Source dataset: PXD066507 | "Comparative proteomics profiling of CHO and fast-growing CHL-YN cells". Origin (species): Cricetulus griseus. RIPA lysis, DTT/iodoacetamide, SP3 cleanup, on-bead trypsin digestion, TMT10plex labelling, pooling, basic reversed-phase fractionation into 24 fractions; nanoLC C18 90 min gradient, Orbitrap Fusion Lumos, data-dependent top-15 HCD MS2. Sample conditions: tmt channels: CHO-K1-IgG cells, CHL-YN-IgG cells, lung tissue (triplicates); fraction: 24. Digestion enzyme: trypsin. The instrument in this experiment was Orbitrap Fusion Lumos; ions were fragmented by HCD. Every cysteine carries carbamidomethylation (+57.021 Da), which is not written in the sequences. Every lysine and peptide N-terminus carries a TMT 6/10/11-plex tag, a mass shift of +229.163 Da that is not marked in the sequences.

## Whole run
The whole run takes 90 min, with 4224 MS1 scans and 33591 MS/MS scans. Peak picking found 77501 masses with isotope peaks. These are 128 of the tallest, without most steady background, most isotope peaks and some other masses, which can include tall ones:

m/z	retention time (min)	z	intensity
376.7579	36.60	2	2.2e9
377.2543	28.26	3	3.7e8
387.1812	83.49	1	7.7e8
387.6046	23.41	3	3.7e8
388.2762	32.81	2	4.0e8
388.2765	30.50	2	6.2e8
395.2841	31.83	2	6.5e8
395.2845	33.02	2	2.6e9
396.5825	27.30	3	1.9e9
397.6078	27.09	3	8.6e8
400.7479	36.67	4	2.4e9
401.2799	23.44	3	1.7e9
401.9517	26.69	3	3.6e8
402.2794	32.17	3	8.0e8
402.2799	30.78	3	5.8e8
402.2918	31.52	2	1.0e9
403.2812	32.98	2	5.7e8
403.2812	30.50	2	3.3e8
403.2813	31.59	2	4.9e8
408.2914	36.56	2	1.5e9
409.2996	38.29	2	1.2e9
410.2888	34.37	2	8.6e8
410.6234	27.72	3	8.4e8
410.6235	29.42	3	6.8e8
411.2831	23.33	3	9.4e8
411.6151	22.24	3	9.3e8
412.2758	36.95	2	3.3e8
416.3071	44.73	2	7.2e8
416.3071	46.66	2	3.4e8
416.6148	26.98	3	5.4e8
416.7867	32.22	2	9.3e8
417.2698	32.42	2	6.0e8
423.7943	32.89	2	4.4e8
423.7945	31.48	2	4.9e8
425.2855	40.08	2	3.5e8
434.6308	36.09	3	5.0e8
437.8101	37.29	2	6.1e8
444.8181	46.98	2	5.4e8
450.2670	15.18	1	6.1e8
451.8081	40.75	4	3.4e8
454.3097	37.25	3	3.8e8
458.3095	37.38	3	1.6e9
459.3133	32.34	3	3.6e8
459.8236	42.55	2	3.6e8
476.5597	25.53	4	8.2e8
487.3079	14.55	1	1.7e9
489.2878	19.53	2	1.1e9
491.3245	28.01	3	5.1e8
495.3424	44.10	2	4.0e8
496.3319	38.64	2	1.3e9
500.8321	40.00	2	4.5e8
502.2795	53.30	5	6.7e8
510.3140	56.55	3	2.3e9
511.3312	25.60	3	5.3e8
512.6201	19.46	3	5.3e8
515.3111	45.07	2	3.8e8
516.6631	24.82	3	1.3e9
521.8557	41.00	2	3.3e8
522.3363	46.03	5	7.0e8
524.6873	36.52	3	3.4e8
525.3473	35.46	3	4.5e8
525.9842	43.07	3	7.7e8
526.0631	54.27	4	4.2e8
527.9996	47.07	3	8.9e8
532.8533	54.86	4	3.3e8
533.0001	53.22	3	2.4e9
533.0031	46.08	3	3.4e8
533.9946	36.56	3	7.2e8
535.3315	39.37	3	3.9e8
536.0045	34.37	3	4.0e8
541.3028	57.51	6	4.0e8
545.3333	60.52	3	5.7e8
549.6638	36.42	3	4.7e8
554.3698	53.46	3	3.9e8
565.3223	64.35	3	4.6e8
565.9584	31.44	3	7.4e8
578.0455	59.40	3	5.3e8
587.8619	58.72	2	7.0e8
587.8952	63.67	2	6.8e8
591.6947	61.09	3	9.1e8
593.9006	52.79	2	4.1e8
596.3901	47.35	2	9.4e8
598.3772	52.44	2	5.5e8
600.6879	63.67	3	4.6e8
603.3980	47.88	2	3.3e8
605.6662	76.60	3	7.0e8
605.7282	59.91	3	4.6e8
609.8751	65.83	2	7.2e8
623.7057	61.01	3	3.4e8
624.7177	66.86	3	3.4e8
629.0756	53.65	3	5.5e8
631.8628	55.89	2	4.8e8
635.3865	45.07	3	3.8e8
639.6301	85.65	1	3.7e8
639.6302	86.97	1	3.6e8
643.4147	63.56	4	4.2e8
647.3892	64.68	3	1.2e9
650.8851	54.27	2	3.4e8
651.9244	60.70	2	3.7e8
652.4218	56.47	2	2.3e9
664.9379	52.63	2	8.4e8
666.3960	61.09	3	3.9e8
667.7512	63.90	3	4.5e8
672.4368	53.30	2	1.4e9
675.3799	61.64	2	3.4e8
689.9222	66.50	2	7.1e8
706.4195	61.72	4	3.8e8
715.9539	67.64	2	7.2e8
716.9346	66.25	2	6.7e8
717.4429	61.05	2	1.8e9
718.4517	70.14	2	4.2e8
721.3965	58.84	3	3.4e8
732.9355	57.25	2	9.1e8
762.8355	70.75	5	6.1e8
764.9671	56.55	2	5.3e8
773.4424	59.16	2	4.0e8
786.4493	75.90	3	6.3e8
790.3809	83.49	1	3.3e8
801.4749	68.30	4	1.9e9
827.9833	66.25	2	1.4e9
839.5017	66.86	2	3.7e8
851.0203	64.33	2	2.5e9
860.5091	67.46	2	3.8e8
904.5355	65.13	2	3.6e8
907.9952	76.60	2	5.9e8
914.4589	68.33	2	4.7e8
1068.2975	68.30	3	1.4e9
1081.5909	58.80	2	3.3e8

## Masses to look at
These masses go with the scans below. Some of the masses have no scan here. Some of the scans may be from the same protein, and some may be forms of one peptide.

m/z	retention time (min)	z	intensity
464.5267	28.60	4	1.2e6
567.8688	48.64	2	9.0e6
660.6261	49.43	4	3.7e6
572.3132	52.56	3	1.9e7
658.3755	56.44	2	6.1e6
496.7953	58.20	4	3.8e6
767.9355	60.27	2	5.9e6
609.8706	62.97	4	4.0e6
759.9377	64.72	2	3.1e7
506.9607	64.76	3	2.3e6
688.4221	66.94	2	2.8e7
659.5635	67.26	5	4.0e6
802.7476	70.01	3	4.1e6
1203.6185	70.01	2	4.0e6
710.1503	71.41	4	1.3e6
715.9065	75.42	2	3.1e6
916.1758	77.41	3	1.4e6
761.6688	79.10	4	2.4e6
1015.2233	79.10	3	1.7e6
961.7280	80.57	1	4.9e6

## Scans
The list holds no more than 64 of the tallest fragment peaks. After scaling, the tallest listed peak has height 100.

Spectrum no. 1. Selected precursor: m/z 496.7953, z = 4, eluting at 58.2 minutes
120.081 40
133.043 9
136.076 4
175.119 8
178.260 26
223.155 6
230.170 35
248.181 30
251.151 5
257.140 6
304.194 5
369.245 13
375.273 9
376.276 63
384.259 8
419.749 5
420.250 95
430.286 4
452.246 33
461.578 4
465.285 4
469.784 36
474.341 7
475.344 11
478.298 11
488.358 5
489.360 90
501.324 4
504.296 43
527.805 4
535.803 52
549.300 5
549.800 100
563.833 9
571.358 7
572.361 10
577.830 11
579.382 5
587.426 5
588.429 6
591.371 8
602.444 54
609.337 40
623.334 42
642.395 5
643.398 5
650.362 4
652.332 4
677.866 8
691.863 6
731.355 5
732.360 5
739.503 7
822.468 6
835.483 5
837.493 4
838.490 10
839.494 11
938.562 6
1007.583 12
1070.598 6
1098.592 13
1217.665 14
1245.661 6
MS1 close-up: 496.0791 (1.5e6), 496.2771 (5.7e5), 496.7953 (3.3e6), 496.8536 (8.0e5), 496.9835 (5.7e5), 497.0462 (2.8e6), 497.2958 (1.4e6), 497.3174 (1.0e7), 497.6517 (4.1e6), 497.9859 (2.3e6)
Hits: {"RPLQDVCFHLLK": "confident"}
Protein: Neuronal acetylcholine receptor subunit alpha-10 (H671_3g8573, A0A061IG84)
Fragment assignments: 120.081 -> F immonium; 133.043 -> C(cam) immonium; 223.155 -> int HL-CO; 230.170 -> tag ion; 251.151 -> int HL; 376.276 -> y(1); 420.250 -> b(5)^2; 461.578 -> b(9)^3; 469.784 -> b(6)^2; 489.360 -> y(2); 549.800 -> b(7)^2; 579.382 -> b(3)-NH3; 602.444 -> y(3); 623.334 -> b(8)^2; 691.863 -> b(9)^2; 739.503 -> y(4); 822.468 -> b(5)-NH3; 839.494 -> b(5); 938.562 -> b(6); 1070.598 -> a(7); 1098.592 -> b(7); 1217.665 -> a(8); 1245.661 -> b(8)
Likely interfering peptide: SIAAATSALVK, charge 3, m/z 497.32; its peaks: 430.286 -> b(2); 475.344 -> y(2); 501.324 -> b(3); 572.361 -> b(4); 588.429 -> y(3); 643.398 -> b(5)

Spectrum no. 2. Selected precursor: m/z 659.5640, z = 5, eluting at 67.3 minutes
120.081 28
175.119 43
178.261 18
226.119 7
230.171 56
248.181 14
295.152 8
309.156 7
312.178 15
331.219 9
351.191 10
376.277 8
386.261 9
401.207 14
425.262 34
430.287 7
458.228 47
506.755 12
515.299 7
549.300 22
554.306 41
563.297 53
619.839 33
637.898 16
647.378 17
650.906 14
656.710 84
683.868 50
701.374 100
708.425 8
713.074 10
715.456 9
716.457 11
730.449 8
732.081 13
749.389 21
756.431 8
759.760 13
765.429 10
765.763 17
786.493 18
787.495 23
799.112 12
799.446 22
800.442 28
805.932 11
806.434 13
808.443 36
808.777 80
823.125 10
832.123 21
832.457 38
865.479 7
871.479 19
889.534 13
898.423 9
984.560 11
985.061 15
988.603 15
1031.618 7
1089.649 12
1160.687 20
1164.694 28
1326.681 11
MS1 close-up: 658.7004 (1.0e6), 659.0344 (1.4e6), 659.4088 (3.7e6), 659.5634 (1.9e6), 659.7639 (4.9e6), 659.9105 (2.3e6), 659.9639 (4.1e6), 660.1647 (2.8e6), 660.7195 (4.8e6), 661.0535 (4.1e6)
Hits: {"QGDRDNPLIQMLKPAGTEAVFELHR": "confident"}
Protein: Alpha-1B-glycoprotein isoform X2 (LOC100759976, A0A9J7H654)
Fragment assignments: 120.081 -> F immonium; 175.119 -> y(1); 226.119 -> int PAG; 230.171 -> tag ion; 295.152 -> y(2)-NH3; 312.178 -> y(2); 351.191 -> y(5)^2; 401.207 -> b(5)^2; 425.262 -> y(3); 458.228 -> b(6)^2; 506.755 -> b(7)^2; 554.306 -> y(4); 563.297 -> b(8)^2; 619.839 -> b(9)^2; 656.710 -> b(13)^3; 683.868 -> b(10)^2; 701.374 -> y(5); 730.449 -> int QMLK; 749.389 -> b(11)^2; 765.429 -> b(17)^3; 765.763 -> b(17)^3 iso1; 800.442 -> y(6); 805.932 -> b(12)^2; 806.434 -> b(12)^2 iso1; 808.443 -> b(18)^3; 808.777 -> b(18)^3 iso1; 832.123 -> b(19)^3; 832.457 -> b(19)^3 iso1; 871.479 -> y(7); 898.423 -> b(6)-NH3; 984.560 -> b(13)^2; 985.061 -> b(13)^2 iso1; 1326.681 -> y(12)

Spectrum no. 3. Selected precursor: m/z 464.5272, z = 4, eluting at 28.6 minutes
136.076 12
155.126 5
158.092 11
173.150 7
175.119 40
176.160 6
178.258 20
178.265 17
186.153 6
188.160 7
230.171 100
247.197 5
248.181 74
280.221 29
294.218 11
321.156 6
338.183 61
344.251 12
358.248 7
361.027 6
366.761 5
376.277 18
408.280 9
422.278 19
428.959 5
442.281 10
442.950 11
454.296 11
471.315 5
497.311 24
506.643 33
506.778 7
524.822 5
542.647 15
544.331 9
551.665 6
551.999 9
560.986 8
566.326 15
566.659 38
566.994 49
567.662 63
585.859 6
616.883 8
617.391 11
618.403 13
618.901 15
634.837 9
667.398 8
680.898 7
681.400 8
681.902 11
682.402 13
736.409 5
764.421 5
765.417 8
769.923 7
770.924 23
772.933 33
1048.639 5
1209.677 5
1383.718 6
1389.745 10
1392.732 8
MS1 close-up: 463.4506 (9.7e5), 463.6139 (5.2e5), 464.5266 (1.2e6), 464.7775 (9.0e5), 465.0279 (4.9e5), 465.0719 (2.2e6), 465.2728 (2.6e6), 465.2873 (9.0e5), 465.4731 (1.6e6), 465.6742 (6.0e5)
Hits: {"KQQMGKEYR": "confident"}
Protein: 14-3-3 protein beta/alpha (Ywhab, A0A8C2MRH7)
Fragment assignments: 136.076 -> Y immonium; 158.092 -> y(1)-NH3; 175.119 -> y(1); 230.171 -> tag ion; 294.218 -> b(1)^2; 321.156 -> y(2)-NH3; 338.183 -> y(2); 358.248 -> b(2)^2; 422.278 -> b(3)^2; 506.643 -> b(7)^3; 506.778 -> y(6)^2; 544.331 -> int GKE; 634.837 -> y(8)^2

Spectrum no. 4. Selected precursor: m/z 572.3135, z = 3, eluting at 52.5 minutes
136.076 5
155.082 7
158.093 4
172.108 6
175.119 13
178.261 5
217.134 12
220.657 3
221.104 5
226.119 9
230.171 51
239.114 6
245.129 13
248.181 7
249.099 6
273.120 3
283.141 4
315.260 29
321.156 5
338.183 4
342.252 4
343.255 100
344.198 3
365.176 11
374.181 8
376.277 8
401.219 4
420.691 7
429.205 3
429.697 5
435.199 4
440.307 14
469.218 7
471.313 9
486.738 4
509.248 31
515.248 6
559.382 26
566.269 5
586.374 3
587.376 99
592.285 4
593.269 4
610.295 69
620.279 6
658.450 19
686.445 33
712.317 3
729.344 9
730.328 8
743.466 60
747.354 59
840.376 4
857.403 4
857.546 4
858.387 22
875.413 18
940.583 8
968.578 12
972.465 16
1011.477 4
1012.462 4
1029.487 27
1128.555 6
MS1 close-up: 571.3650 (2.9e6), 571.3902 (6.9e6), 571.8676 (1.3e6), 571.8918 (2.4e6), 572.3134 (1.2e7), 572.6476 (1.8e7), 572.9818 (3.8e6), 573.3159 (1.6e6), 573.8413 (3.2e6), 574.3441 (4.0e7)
Hits: {"LPFVGPQHTGNYR": "confident"}
Protein: Alpha-1B-glycoprotein isoform X2 (LOC100759976, A0A9J7H654)
Fragment assignments: 136.076 -> Y immonium; 155.082 -> int GP; 158.093 -> y(1)-NH3; 175.119 -> y(1); 217.134 -> int PF-CO; 221.104 -> int HT-H2O; 226.119 -> int PQ; 230.171 -> tag ion; 239.114 -> int HT; 245.129 -> int PF; 273.120 -> int TGN; 283.141 -> int GPQ; 315.260 -> a(1); 321.156 -> y(2)-NH3; 338.183 -> y(2); 343.255 -> b(1); 344.198 -> int PFV; 365.176 -> y(6)-H2O^2; 374.181 -> y(6)^2; 401.219 -> int PFVG; 429.205 -> y(7)-H2O^2; 429.697 -> y(7)-NH3^2; 435.199 -> y(3)-NH3; 440.307 -> b(2); 486.738 -> y(8)^2; 509.248 -> y(4); 515.248 -> y(9)^2; 559.382 -> a(3); 587.376 -> b(3); 592.285 -> y(5)-H2O; 593.269 -> y(5)-NH3; 610.295 -> y(5); 658.450 -> a(4); 686.445 -> b(4); 729.344 -> y(6)-H2O; 730.328 -> y(6)-NH3; 743.466 -> b(5); 747.354 -> y(6); 857.403 -> y(7)-H2O; 858.387 -> y(7)-NH3; 875.413 -> y(7); 940.583 -> a(7); 968.578 -> b(7); 972.465 -> y(8); 1011.477 -> y(9)-H2O; 1012.462 -> y(9)-NH3; 1029.487 -> y(9); 1128.555 -> y(10)

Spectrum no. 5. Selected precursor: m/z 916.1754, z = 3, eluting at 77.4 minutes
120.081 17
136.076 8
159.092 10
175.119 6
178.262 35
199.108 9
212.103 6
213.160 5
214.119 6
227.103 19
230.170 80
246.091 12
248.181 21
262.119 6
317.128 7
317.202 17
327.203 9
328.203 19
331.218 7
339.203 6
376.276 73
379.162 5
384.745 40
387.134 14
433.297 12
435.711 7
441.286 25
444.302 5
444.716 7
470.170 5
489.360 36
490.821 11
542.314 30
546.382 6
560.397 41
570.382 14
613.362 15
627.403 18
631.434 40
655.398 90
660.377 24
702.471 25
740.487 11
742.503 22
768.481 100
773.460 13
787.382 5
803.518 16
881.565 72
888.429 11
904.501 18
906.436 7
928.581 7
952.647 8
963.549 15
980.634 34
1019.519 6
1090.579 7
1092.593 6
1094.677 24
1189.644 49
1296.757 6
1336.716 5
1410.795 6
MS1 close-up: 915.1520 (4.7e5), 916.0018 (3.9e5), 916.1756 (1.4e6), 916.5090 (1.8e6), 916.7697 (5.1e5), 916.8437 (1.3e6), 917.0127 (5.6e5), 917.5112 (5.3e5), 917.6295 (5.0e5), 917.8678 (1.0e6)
Hits: {"SPQLILVNMANFPECTAAAIK": "confident"}
Protein: Ribosome-recycling factor, mitochondrial (Mrrf, A0A9J7GAW3)
Fragment assignments: 120.081 -> F immonium; 199.108 -> int PE-CO; 213.160 -> int LV; 214.119 -> int VN; 227.103 -> int PE; 230.170 -> tag ion; 246.091 -> int NM; 262.119 -> int NF; 317.128 -> int NMA; 317.202 -> b(1); 327.203 -> int LVN; 339.203 -> int PQL; 376.276 -> y(1); 387.134 -> int PEC; 489.360 -> y(2); 542.314 -> b(3); 560.397 -> y(3); 627.403 -> a(4); 631.434 -> y(4); 655.398 -> b(4); 702.471 -> y(5); 740.487 -> a(5); 768.481 -> b(5); 803.518 -> y(6); 881.565 -> b(6); 963.549 -> y(7); 980.634 -> b(7); 1092.593 -> y(8); 1094.677 -> b(8); 1189.644 -> y(9); 1296.757 -> b(10); 1336.716 -> y(10); 1410.795 -> b(11)

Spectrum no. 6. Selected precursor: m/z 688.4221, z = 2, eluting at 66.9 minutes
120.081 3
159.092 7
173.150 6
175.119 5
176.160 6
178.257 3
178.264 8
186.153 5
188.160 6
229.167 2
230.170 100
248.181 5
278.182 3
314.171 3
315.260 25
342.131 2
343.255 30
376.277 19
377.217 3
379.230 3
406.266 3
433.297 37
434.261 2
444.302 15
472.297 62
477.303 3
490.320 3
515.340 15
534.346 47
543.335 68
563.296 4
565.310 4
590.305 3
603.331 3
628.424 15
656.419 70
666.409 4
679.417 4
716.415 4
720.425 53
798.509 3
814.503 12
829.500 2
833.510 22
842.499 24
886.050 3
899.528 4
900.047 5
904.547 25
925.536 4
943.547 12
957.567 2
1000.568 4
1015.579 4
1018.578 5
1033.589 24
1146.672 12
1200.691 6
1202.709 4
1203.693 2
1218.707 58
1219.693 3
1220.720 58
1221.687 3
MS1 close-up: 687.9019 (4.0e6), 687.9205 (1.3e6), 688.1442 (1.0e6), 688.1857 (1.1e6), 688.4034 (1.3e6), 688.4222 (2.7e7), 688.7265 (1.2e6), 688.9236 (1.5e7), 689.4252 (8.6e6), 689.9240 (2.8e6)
Hits: {"LEALWTGK": "confident"}
Protein: Alpha-1B-glycoprotein isoform X2 (LOC100759976, A0A9J7H654)
Fragment assignments: 159.092 -> W immonium; 230.170 -> tag ion; 314.171 -> int EAL; 315.260 -> a(1); 343.255 -> b(1); 376.277 -> y(1); 433.297 -> y(2); 444.302 -> a(2); 472.297 -> b(2); 515.340 -> a(3); 534.346 -> y(3); 543.335 -> b(3); 628.424 -> a(4); 656.419 -> b(4); 679.417 -> p-H2O^2; 720.425 -> y(4); 814.503 -> a(5); 833.510 -> y(5); 842.499 -> b(5); 904.547 -> y(6); 925.536 -> b(6)-H2O; 943.547 -> b(6); 1000.568 -> b(7); 1015.579 -> y(7)-H2O; 1033.589 -> y(7)

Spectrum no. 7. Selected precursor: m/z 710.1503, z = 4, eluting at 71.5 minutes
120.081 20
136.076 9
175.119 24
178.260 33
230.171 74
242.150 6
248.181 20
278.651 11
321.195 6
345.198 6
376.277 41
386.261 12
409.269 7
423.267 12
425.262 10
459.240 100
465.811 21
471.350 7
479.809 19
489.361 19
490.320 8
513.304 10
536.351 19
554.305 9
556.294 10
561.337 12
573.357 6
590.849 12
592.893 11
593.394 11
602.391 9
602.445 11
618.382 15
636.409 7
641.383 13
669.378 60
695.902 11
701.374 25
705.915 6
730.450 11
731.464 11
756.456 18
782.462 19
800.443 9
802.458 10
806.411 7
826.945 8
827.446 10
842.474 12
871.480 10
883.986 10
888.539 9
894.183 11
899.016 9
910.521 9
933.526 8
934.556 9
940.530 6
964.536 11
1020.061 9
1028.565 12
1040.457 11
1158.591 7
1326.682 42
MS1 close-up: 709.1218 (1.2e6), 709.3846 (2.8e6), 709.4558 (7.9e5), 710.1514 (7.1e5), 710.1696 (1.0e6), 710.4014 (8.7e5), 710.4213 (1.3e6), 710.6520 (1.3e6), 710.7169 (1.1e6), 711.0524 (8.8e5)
Against scan 2, the neutral mass is about 456.21 Da lighter. The peaks in common include scan 2's y(1), y(3), y(4), y(5), y(6), y(7) and y(12). Shifted by that mass, divided by the ion's charge: that scan's b(13)^2 to 756.456 (b(9)^2 here).
Hits: {"DNPLIQMLKPAGTEAVFELHR": "confident"}
Protein: Alpha-1B-glycoprotein isoform X2 (LOC100759976, A0A9J7H654)
Fragment assignments: 120.081 -> F immonium; 175.119 -> y(1); 230.171 -> tag ion; 242.150 -> int IQ; 345.198 -> b(1); 425.262 -> y(3); 459.240 -> b(2); 471.350 -> int LK; 554.305 -> y(4); 556.294 -> b(3); 602.391 -> int MLK; 641.383 -> a(4); 669.378 -> b(4); 701.374 -> y(5); 730.450 -> int QMLK; 756.456 -> b(9)^2; 782.462 -> b(5); 800.443 -> y(6); 842.474 -> y(13)^2; 871.480 -> y(7); 899.016 -> y(14)^2; 910.521 -> b(6); 964.536 -> y(15)^2; 1020.061 -> y(16)-NH3^2; 1028.565 -> y(16)^2; 1158.591 -> y(10); 1326.682 -> y(12)

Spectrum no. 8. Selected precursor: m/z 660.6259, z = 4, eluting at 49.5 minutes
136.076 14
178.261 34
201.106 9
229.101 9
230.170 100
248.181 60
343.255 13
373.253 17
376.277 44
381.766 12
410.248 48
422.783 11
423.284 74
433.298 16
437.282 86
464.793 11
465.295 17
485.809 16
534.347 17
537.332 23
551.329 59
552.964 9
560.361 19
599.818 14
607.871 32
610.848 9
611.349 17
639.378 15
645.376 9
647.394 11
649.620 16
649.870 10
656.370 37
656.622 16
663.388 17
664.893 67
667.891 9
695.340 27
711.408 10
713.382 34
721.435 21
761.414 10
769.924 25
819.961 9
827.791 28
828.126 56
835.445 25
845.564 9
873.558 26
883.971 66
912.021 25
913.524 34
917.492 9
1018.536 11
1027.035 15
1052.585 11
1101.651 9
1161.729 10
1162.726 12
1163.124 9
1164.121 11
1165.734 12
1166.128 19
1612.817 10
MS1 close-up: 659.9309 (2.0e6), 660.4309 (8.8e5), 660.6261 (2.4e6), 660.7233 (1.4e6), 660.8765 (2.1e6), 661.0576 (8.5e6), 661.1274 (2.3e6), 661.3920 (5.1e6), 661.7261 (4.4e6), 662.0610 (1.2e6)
Hits: {"KTGQPMINLYTDRETGK": "confident"}
Protein: RNA-binding protein FUS (Fus, A0A061I8T7)
Fragment assignments: 136.076 -> Y immonium; 201.106 -> int PM-CO; 229.101 -> int PM; 230.170 -> tag ion; 373.253 -> b(3)^2; 376.277 -> y(1); 410.248 -> y(5)^2; 433.298 -> y(2); 437.282 -> b(4)^2; 485.809 -> b(5)^2; 534.347 -> y(3); 551.329 -> b(6)^2; 599.818 -> y(8)^2; 607.871 -> b(7)^2; 645.376 -> y(4)-H2O; 663.388 -> y(4); 664.893 -> b(8)^2; 713.382 -> y(10)^2; 721.435 -> b(9)^2; 761.414 -> y(11)-NH3^2; 769.924 -> y(11)^2; 835.445 -> y(12)^2; 845.564 -> a(4); 873.558 -> b(4); 883.971 -> y(13)^2; 917.492 -> y(6)-NH3; 1018.536 -> y(7)-NH3; 1027.035 -> y(16)^2; 1101.651 -> b(6)

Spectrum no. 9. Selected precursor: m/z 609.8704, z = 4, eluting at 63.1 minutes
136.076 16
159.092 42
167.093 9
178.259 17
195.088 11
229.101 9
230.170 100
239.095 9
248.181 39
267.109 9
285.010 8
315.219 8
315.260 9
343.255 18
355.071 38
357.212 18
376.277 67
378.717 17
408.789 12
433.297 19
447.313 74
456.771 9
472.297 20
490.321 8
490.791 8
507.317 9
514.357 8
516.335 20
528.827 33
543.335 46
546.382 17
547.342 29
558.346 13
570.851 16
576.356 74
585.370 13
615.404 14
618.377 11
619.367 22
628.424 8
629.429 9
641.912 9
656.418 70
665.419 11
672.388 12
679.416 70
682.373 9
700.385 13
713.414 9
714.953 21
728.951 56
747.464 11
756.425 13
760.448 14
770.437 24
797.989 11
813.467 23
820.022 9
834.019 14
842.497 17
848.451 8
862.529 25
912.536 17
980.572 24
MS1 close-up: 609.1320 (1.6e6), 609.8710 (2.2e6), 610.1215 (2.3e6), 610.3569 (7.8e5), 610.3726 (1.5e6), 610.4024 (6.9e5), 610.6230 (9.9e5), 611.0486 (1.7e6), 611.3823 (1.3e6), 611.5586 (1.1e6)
Against scan 6, the neutral mass is about 1060.62 Da heavier. The peaks in common include scan 6's b(1), b(2), b(3), b(4), b(5) and y(1).
Hits: {"LEALWTGKVPLGHEAK": "confident"}
Protein: Alpha-1B-glycoprotein isoform X2 (LOC100759976, A0A9J7H654)
Fragment assignments: 159.092 -> W immonium; 167.093 -> int GH-CO; 195.088 -> int GH; 230.170 -> tag ion; 267.109 -> int HE; 315.260 -> a(1); 343.255 -> b(1); 357.212 -> y(4)^2; 376.277 -> y(1); 447.313 -> y(2); 472.297 -> b(2); 490.791 -> y(7)^2; 514.357 -> int GKV; 516.335 -> int TGK; 543.335 -> b(3); 558.346 -> y(3)-H2O; 576.356 -> y(3); 615.404 -> int TGKV; 628.424 -> a(4); 656.418 -> b(4); 679.416 -> b(8)^2; 713.414 -> y(4); 728.951 -> b(9)^2; 747.464 -> y(10)^2; 770.437 -> y(5); 797.989 -> y(11)^2; 834.019 -> b(11)^2; 842.497 -> b(5); 862.529 -> b(12)^2; 980.572 -> y(7)
Likely interfering peptide: QASPSIVIALAGNK, charge 3, m/z 609.71; its peaks: 490.321 -> y(2); 547.342 -> y(3); 618.377 -> y(4); 700.385 -> b(5); 813.467 -> b(6); 912.536 -> b(7)

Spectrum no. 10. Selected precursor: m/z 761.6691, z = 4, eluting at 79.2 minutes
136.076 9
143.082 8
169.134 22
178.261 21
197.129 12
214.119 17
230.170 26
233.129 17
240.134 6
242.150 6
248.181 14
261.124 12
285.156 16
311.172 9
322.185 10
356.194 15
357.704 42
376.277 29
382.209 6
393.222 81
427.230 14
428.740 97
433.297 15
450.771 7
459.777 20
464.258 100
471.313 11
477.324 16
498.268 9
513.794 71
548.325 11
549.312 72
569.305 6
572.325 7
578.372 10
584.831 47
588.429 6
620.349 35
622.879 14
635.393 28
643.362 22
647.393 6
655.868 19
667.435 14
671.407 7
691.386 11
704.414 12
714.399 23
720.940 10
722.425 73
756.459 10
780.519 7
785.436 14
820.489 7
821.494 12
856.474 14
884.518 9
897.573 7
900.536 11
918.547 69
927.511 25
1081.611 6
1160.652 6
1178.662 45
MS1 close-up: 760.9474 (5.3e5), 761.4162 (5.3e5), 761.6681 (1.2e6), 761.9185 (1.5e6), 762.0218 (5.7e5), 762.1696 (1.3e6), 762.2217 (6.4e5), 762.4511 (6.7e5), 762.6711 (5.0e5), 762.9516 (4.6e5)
Hits: {"EAAAAAAAAVAAAAAAAAAAEPYPVSGTTK": "confident"}
Protein: RNA demethylase ALKBH5 (Alkbh5, A0A8C2LLG2)
Fragment assignments: 136.076 -> Y immonium; 214.119 -> int AAA; 230.170 -> tag ion; 242.150 -> int AAV; 285.156 -> int AAAA; 376.277 -> y(1); 450.771 -> y(7)-H2O^2; 459.777 -> y(7)^2; 477.324 -> y(2); 572.325 -> b(4); 578.372 -> y(3); 635.393 -> y(4); 643.362 -> b(5); 704.414 -> y(5)-H2O; 714.399 -> b(6); 722.425 -> y(5); 785.436 -> b(7); 821.494 -> y(6); 856.474 -> b(8); 900.536 -> y(7)-H2O; 918.547 -> y(7); 927.511 -> b(9); 1081.611 -> y(8); 1160.652 -> y(9)-H2O; 1178.662 -> y(9)

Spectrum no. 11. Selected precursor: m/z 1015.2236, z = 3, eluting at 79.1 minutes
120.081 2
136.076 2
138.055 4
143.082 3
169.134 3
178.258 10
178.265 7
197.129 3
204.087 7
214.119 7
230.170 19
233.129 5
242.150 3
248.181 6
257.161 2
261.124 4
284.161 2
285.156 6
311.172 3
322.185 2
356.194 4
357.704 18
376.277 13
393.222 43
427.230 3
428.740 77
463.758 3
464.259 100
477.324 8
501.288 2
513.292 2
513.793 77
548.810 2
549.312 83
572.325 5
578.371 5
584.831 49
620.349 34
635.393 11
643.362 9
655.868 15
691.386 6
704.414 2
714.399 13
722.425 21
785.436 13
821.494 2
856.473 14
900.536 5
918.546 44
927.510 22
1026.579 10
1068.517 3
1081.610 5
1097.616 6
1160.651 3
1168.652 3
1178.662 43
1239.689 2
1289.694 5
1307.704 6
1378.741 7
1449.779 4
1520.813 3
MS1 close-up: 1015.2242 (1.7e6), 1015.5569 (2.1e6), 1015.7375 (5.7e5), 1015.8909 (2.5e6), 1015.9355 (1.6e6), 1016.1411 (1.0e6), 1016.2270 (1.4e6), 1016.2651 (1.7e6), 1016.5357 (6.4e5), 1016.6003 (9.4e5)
Same neutral mass as scan 10, in a different charge state and at about the same time. The peaks in common include scan 10's y(2), y(3), y(4), y(5), y(6), y(7), y(8) and y(9).
Hits: {"EAAAAAAAAVAAAAAAAAAAEPYPVSGTTK": "confident"}
Protein: RNA demethylase ALKBH5 (Alkbh5, A0A8C2LLG2)
Fragment assignments: 136.076 -> Y immonium; 214.119 -> int AAA; 230.170 -> tag ion; 242.150 -> int AAV; 284.161 -> int PVS; 285.156 -> int AAAA; 376.277 -> y(1); 477.324 -> y(2); 501.288 -> b(3); 572.325 -> b(4); 578.371 -> y(3); 635.393 -> y(4); 643.362 -> b(5); 704.414 -> y(5)-H2O; 714.399 -> b(6); 722.425 -> y(5); 785.436 -> b(7); 821.494 -> y(6); 856.473 -> b(8); 900.536 -> y(7)-H2O; 918.546 -> y(7); 927.510 -> b(9); 1026.579 -> b(10); 1081.610 -> y(8); 1097.616 -> b(11); 1160.651 -> y(9)-H2O; 1168.652 -> b(12); 1178.662 -> y(9); 1239.689 -> b(13); 1289.694 -> y(10)-H2O; 1307.704 -> y(10); 1378.741 -> y(11); 1449.779 -> y(12); 1520.813 -> y(13)

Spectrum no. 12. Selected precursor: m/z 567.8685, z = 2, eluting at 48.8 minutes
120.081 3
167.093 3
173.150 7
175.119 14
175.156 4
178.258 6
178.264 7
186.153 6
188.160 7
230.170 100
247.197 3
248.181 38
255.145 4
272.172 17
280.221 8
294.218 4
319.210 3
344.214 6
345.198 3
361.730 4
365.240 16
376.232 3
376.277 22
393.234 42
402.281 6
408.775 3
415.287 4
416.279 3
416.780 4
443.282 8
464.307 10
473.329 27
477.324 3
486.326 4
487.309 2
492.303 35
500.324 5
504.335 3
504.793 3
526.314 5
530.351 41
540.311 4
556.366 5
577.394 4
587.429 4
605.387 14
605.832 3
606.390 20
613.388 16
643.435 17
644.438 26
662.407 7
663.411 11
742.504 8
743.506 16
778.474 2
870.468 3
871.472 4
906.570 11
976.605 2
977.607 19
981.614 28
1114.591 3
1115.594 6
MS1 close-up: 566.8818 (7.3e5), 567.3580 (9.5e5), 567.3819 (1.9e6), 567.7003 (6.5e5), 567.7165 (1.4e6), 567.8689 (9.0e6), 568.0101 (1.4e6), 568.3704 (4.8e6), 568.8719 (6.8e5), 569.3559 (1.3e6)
Hits: not identified

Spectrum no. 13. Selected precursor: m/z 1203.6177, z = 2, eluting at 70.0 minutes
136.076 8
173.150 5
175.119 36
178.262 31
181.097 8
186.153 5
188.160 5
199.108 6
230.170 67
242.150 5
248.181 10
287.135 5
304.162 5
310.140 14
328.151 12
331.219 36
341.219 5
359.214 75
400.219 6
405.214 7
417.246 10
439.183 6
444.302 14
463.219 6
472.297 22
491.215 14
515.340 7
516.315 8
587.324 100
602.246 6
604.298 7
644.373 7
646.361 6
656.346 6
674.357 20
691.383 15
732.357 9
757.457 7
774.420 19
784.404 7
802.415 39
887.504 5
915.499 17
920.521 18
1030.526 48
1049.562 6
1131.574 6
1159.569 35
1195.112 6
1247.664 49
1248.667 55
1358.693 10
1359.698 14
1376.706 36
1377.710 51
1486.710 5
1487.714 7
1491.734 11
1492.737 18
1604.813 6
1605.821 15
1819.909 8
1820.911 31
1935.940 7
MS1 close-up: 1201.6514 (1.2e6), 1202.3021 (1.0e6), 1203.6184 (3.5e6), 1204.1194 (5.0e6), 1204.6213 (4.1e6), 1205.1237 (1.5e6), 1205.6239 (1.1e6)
Hits: {"ELDSQLDEPTEYIQVLER": "confident"}
Protein: Neuronal acetylcholine receptor subunit alpha-10 (H671_3g8573, A0A061IG84)
Fragment assignments: 136.076 -> Y immonium; 175.119 -> y(1); 181.097 -> int PT-H2O; 199.108 -> int PT; 230.170 -> tag ion; 242.150 -> int QL; 287.135 -> y(2)-NH3; 304.162 -> y(2); 310.140 -> int EPT-H2O; 328.151 -> int EPT; 331.219 -> a(1); 341.219 -> int IQV; 359.214 -> b(1); 400.219 -> y(3)-NH3; 405.214 -> int YIQ; 417.246 -> y(3); 444.302 -> a(2); 472.297 -> b(2); 491.215 -> int PTEY; 516.315 -> y(4); 587.324 -> b(3); 604.298 -> int PTEYI; 644.373 -> y(5); 646.361 -> a(4); 656.346 -> b(4)-H2O; 674.357 -> b(4); 732.357 -> int PTEYIQ; 757.457 -> y(6); 774.420 -> a(5); 784.404 -> b(5)-H2O; 802.415 -> b(5); 887.504 -> a(6); 915.499 -> b(6); 920.521 -> y(7); 1030.526 -> b(7); 1049.562 -> y(8); 1131.574 -> a(8); 1159.569 -> b(8); 1195.112 -> p-NH3^2; 1247.664 -> y(10); 1248.667 -> y(10) iso1; 1358.693 -> y(11)-H2O; 1359.698 -> y(11)-H2O iso1; 1376.706 -> y(11); 1377.710 -> y(11) iso1; 1486.710 -> b(11); 1487.714 -> b(11) iso1; 1491.734 -> y(12); 1492.737 -> y(12) iso1; 1604.813 -> y(13); 1819.909 -> y(15)

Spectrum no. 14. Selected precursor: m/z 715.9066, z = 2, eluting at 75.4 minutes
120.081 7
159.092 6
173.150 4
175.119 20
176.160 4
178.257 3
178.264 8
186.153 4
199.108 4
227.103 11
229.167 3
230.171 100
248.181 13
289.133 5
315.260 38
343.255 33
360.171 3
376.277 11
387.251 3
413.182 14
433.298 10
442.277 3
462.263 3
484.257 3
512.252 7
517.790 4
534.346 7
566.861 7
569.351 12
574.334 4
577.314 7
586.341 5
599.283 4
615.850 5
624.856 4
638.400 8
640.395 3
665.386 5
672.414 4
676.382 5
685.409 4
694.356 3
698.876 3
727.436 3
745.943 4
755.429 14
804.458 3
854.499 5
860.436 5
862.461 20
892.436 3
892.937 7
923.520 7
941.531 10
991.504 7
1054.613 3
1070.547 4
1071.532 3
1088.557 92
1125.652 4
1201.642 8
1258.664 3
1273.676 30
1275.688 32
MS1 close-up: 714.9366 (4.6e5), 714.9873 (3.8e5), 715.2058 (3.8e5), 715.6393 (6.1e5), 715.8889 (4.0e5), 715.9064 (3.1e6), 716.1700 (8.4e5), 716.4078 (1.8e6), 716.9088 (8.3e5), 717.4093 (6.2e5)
Hits: {"LPEWVSLAMR": "confident"}
Protein: Alpha-1B-glycoprotein isoform X2 (LOC100759976, A0A9J7H654)
Fragment assignments: 159.092 -> W immonium; 175.119 -> y(1); 199.108 -> int PE-CO; 227.103 -> int PE; 230.171 -> tag ion; 289.133 -> y(2)-NH3; 315.260 -> a(1); 343.255 -> b(1); 360.171 -> y(3)-NH3; 413.182 -> int PEW; 512.252 -> int PEWV; 569.351 -> b(3); 577.314 -> y(5); 599.283 -> int PEWVS; 676.382 -> y(6); 727.436 -> a(4); 755.429 -> b(4); 854.499 -> b(5); 862.461 -> y(7); 923.520 -> b(6)-H2O; 941.531 -> b(6); 991.504 -> y(8); 1054.613 -> b(7); 1070.547 -> y(9)-H2O; 1071.532 -> y(9)-NH3; 1088.557 -> y(9); 1125.652 -> b(8)

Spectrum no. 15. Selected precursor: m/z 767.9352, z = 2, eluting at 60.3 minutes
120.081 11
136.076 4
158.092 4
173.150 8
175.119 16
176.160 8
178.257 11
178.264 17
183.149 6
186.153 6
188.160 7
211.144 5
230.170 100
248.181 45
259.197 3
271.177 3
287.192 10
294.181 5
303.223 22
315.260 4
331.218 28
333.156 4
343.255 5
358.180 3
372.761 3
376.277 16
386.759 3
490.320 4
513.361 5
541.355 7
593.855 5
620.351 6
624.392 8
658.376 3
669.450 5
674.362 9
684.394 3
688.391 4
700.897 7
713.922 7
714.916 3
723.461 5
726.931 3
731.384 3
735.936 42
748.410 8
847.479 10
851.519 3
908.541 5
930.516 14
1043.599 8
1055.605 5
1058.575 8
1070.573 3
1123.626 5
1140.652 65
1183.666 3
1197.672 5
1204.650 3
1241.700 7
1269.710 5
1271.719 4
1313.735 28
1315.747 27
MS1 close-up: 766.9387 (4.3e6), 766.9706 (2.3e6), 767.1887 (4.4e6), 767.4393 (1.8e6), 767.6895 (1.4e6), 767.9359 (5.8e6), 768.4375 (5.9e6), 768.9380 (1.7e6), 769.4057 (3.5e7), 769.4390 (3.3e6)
Hits: {"TPLM(ox)VQGFQLR": "confident"}
Protein: Alpha-1B-glycoprotein isoform X2 (LOC100759976, A0A9J7H654)
Fragment assignments: 120.081 -> F immonium; 158.092 -> y(1)-NH3; 175.119 -> y(1); 230.170 -> tag ion; 271.177 -> y(2)-NH3; 303.223 -> a(1); 331.218 -> b(1); 513.361 -> a(3); 541.355 -> b(3); 620.351 -> y(5); 624.392 -> b(4)-CH4SO; 688.391 -> b(4); 723.461 -> b(5)-CH4SO; 731.384 -> y(6)-NH3; 735.936 -> p-CH4SO^2; 748.410 -> y(6); 847.479 -> y(7); 851.519 -> b(6)-CH4SO; 908.541 -> b(7)-CH4SO; 930.516 -> y(8)-CH4SO; 1043.599 -> y(9)-CH4SO; 1055.605 -> b(8)-CH4SO; 1140.652 -> y(10)-CH4SO; 1183.666 -> b(9)-CH4SO; 1204.650 -> y(10)

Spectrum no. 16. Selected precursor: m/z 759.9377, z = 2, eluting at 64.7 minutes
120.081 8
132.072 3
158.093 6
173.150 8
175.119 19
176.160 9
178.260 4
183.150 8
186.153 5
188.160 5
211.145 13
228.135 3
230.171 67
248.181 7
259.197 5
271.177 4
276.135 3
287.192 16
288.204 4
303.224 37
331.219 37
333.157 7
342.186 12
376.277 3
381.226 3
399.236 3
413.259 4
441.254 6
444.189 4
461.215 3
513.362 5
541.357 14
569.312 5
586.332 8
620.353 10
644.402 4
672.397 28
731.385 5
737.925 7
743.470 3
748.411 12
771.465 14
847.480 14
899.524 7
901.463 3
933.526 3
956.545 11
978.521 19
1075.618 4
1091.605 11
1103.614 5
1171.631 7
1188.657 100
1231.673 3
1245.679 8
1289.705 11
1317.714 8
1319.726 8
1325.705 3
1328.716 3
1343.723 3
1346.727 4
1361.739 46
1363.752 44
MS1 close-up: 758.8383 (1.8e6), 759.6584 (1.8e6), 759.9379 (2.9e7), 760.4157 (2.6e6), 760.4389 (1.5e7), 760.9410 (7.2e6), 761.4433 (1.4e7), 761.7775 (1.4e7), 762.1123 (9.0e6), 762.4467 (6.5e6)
Compared with scan 15, this peptide measures about 16.00 Da lighter. Recurring here: that scan's b(1), b(3), y(1), y(5), y(6) and y(7). Shifted by that mass: that scan's b(4) to 672.397, y(10) to 1188.657.
Hits: {"TPLMVQGFQLR": "confident"}
Protein: Alpha-1B-glycoprotein isoform X2 (LOC100759976, A0A9J7H654)
Fragment assignments: 120.081 -> F immonium; 158.093 -> y(1)-NH3; 175.119 -> y(1); 183.150 -> int PL-CO; 211.145 -> int PL; 228.135 -> int VQ; 230.171 -> tag ion; 271.177 -> y(2)-NH3; 276.135 -> int FQ; 288.204 -> y(2); 303.224 -> a(1); 331.219 -> b(1); 333.157 -> int QGF; 342.186 -> int PLM; 399.236 -> y(3)-NH3; 441.254 -> int PLMV; 461.215 -> int QGFQ; 513.362 -> a(3); 541.357 -> b(3); 569.312 -> int PLMVQ; 620.353 -> y(5); 644.402 -> a(4); 672.397 -> b(4); 731.385 -> y(6)-NH3; 743.470 -> a(5); 748.411 -> y(6); 771.465 -> b(5); 847.480 -> y(7); 899.524 -> b(6); 956.545 -> b(7); 978.521 -> y(8); 1075.618 -> a(8); 1091.605 -> y(9); 1103.614 -> b(8); 1171.631 -> y(10)-NH3; 1188.657 -> y(10); 1231.673 -> b(9)

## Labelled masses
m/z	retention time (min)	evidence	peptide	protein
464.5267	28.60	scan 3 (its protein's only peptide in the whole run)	KQQMGKEYR	Ywhab (rests on one peptide)
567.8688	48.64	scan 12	unassigned	-
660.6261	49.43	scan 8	KTGQPMINLYTDRETGK	Fus
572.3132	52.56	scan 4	LPFVGPQHTGNYR	Alpha-1B-glycoprotein isoform X2 (A0A9J7H654)
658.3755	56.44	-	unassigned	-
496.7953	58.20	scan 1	RPLQDVCFHLLK	Neuronal acetylcholine receptor subunit alpha-10 (A0A061IG84)
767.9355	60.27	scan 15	TPLM(ox)VQGFQLR	Alpha-1B-glycoprotein isoform X2 (A0A9J7H654)
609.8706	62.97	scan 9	LEALWTGKVPLGHEAK	Alpha-1B-glycoprotein isoform X2 (A0A9J7H654)
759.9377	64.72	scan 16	TPLMVQGFQLR	Alpha-1B-glycoprotein isoform X2 (A0A9J7H654)
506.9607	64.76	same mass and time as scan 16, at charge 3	TPLMVQGFQLR	Alpha-1B-glycoprotein isoform X2 (A0A9J7H654)
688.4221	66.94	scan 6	LEALWTGK	Alpha-1B-glycoprotein isoform X2 (A0A9J7H654)
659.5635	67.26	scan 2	QGDRDNPLIQMLKPAGTEAVFELHR	Alpha-1B-glycoprotein isoform X2 (A0A9J7H654)
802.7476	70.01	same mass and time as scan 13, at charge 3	ELDSQLDEPTEYIQVLER	Neuronal acetylcholine receptor subunit alpha-10 (A0A061IG84)
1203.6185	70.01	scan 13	ELDSQLDEPTEYIQVLER	Neuronal acetylcholine receptor subunit alpha-10 (A0A061IG84)
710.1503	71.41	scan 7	DNPLIQMLKPAGTEAVFELHR	Alpha-1B-glycoprotein isoform X2 (A0A9J7H654)
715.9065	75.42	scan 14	LPEWVSLAMR	Alpha-1B-glycoprotein isoform X2 (A0A9J7H654)
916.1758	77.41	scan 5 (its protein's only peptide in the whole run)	SPQLILVNMANFPECTAAAIK	Mrrf (rests on one peptide)
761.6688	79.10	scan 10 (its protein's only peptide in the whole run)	EAAAAAAAAVAAAAAAAAAAEPYPVSGTTK	Alkbh5 (rests on one peptide)
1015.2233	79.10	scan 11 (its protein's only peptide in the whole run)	EAAAAAAAAVAAAAAAAAAAEPYPVSGTTK	Alkbh5 (rests on one peptide)
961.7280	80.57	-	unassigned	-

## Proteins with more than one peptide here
- Scans 1 and 13: 2 peptides of Neuronal acetylcholine receptor subunit alpha-10 (H671_3g8573, A0A061IG84). These scans cover residues 1229-1246 and 1430-1441 of its 2236 residues.
- Scans 2, 4, 6, 7, 9, 14, 15 and 16: 7 peptides of Alpha-1B-glycoprotein isoform X2 (LOC100759976, A0A9J7H654). These scans cover residues 246-256, 356-380, 422-437, 458-467 and 475-487 of its 714 residues.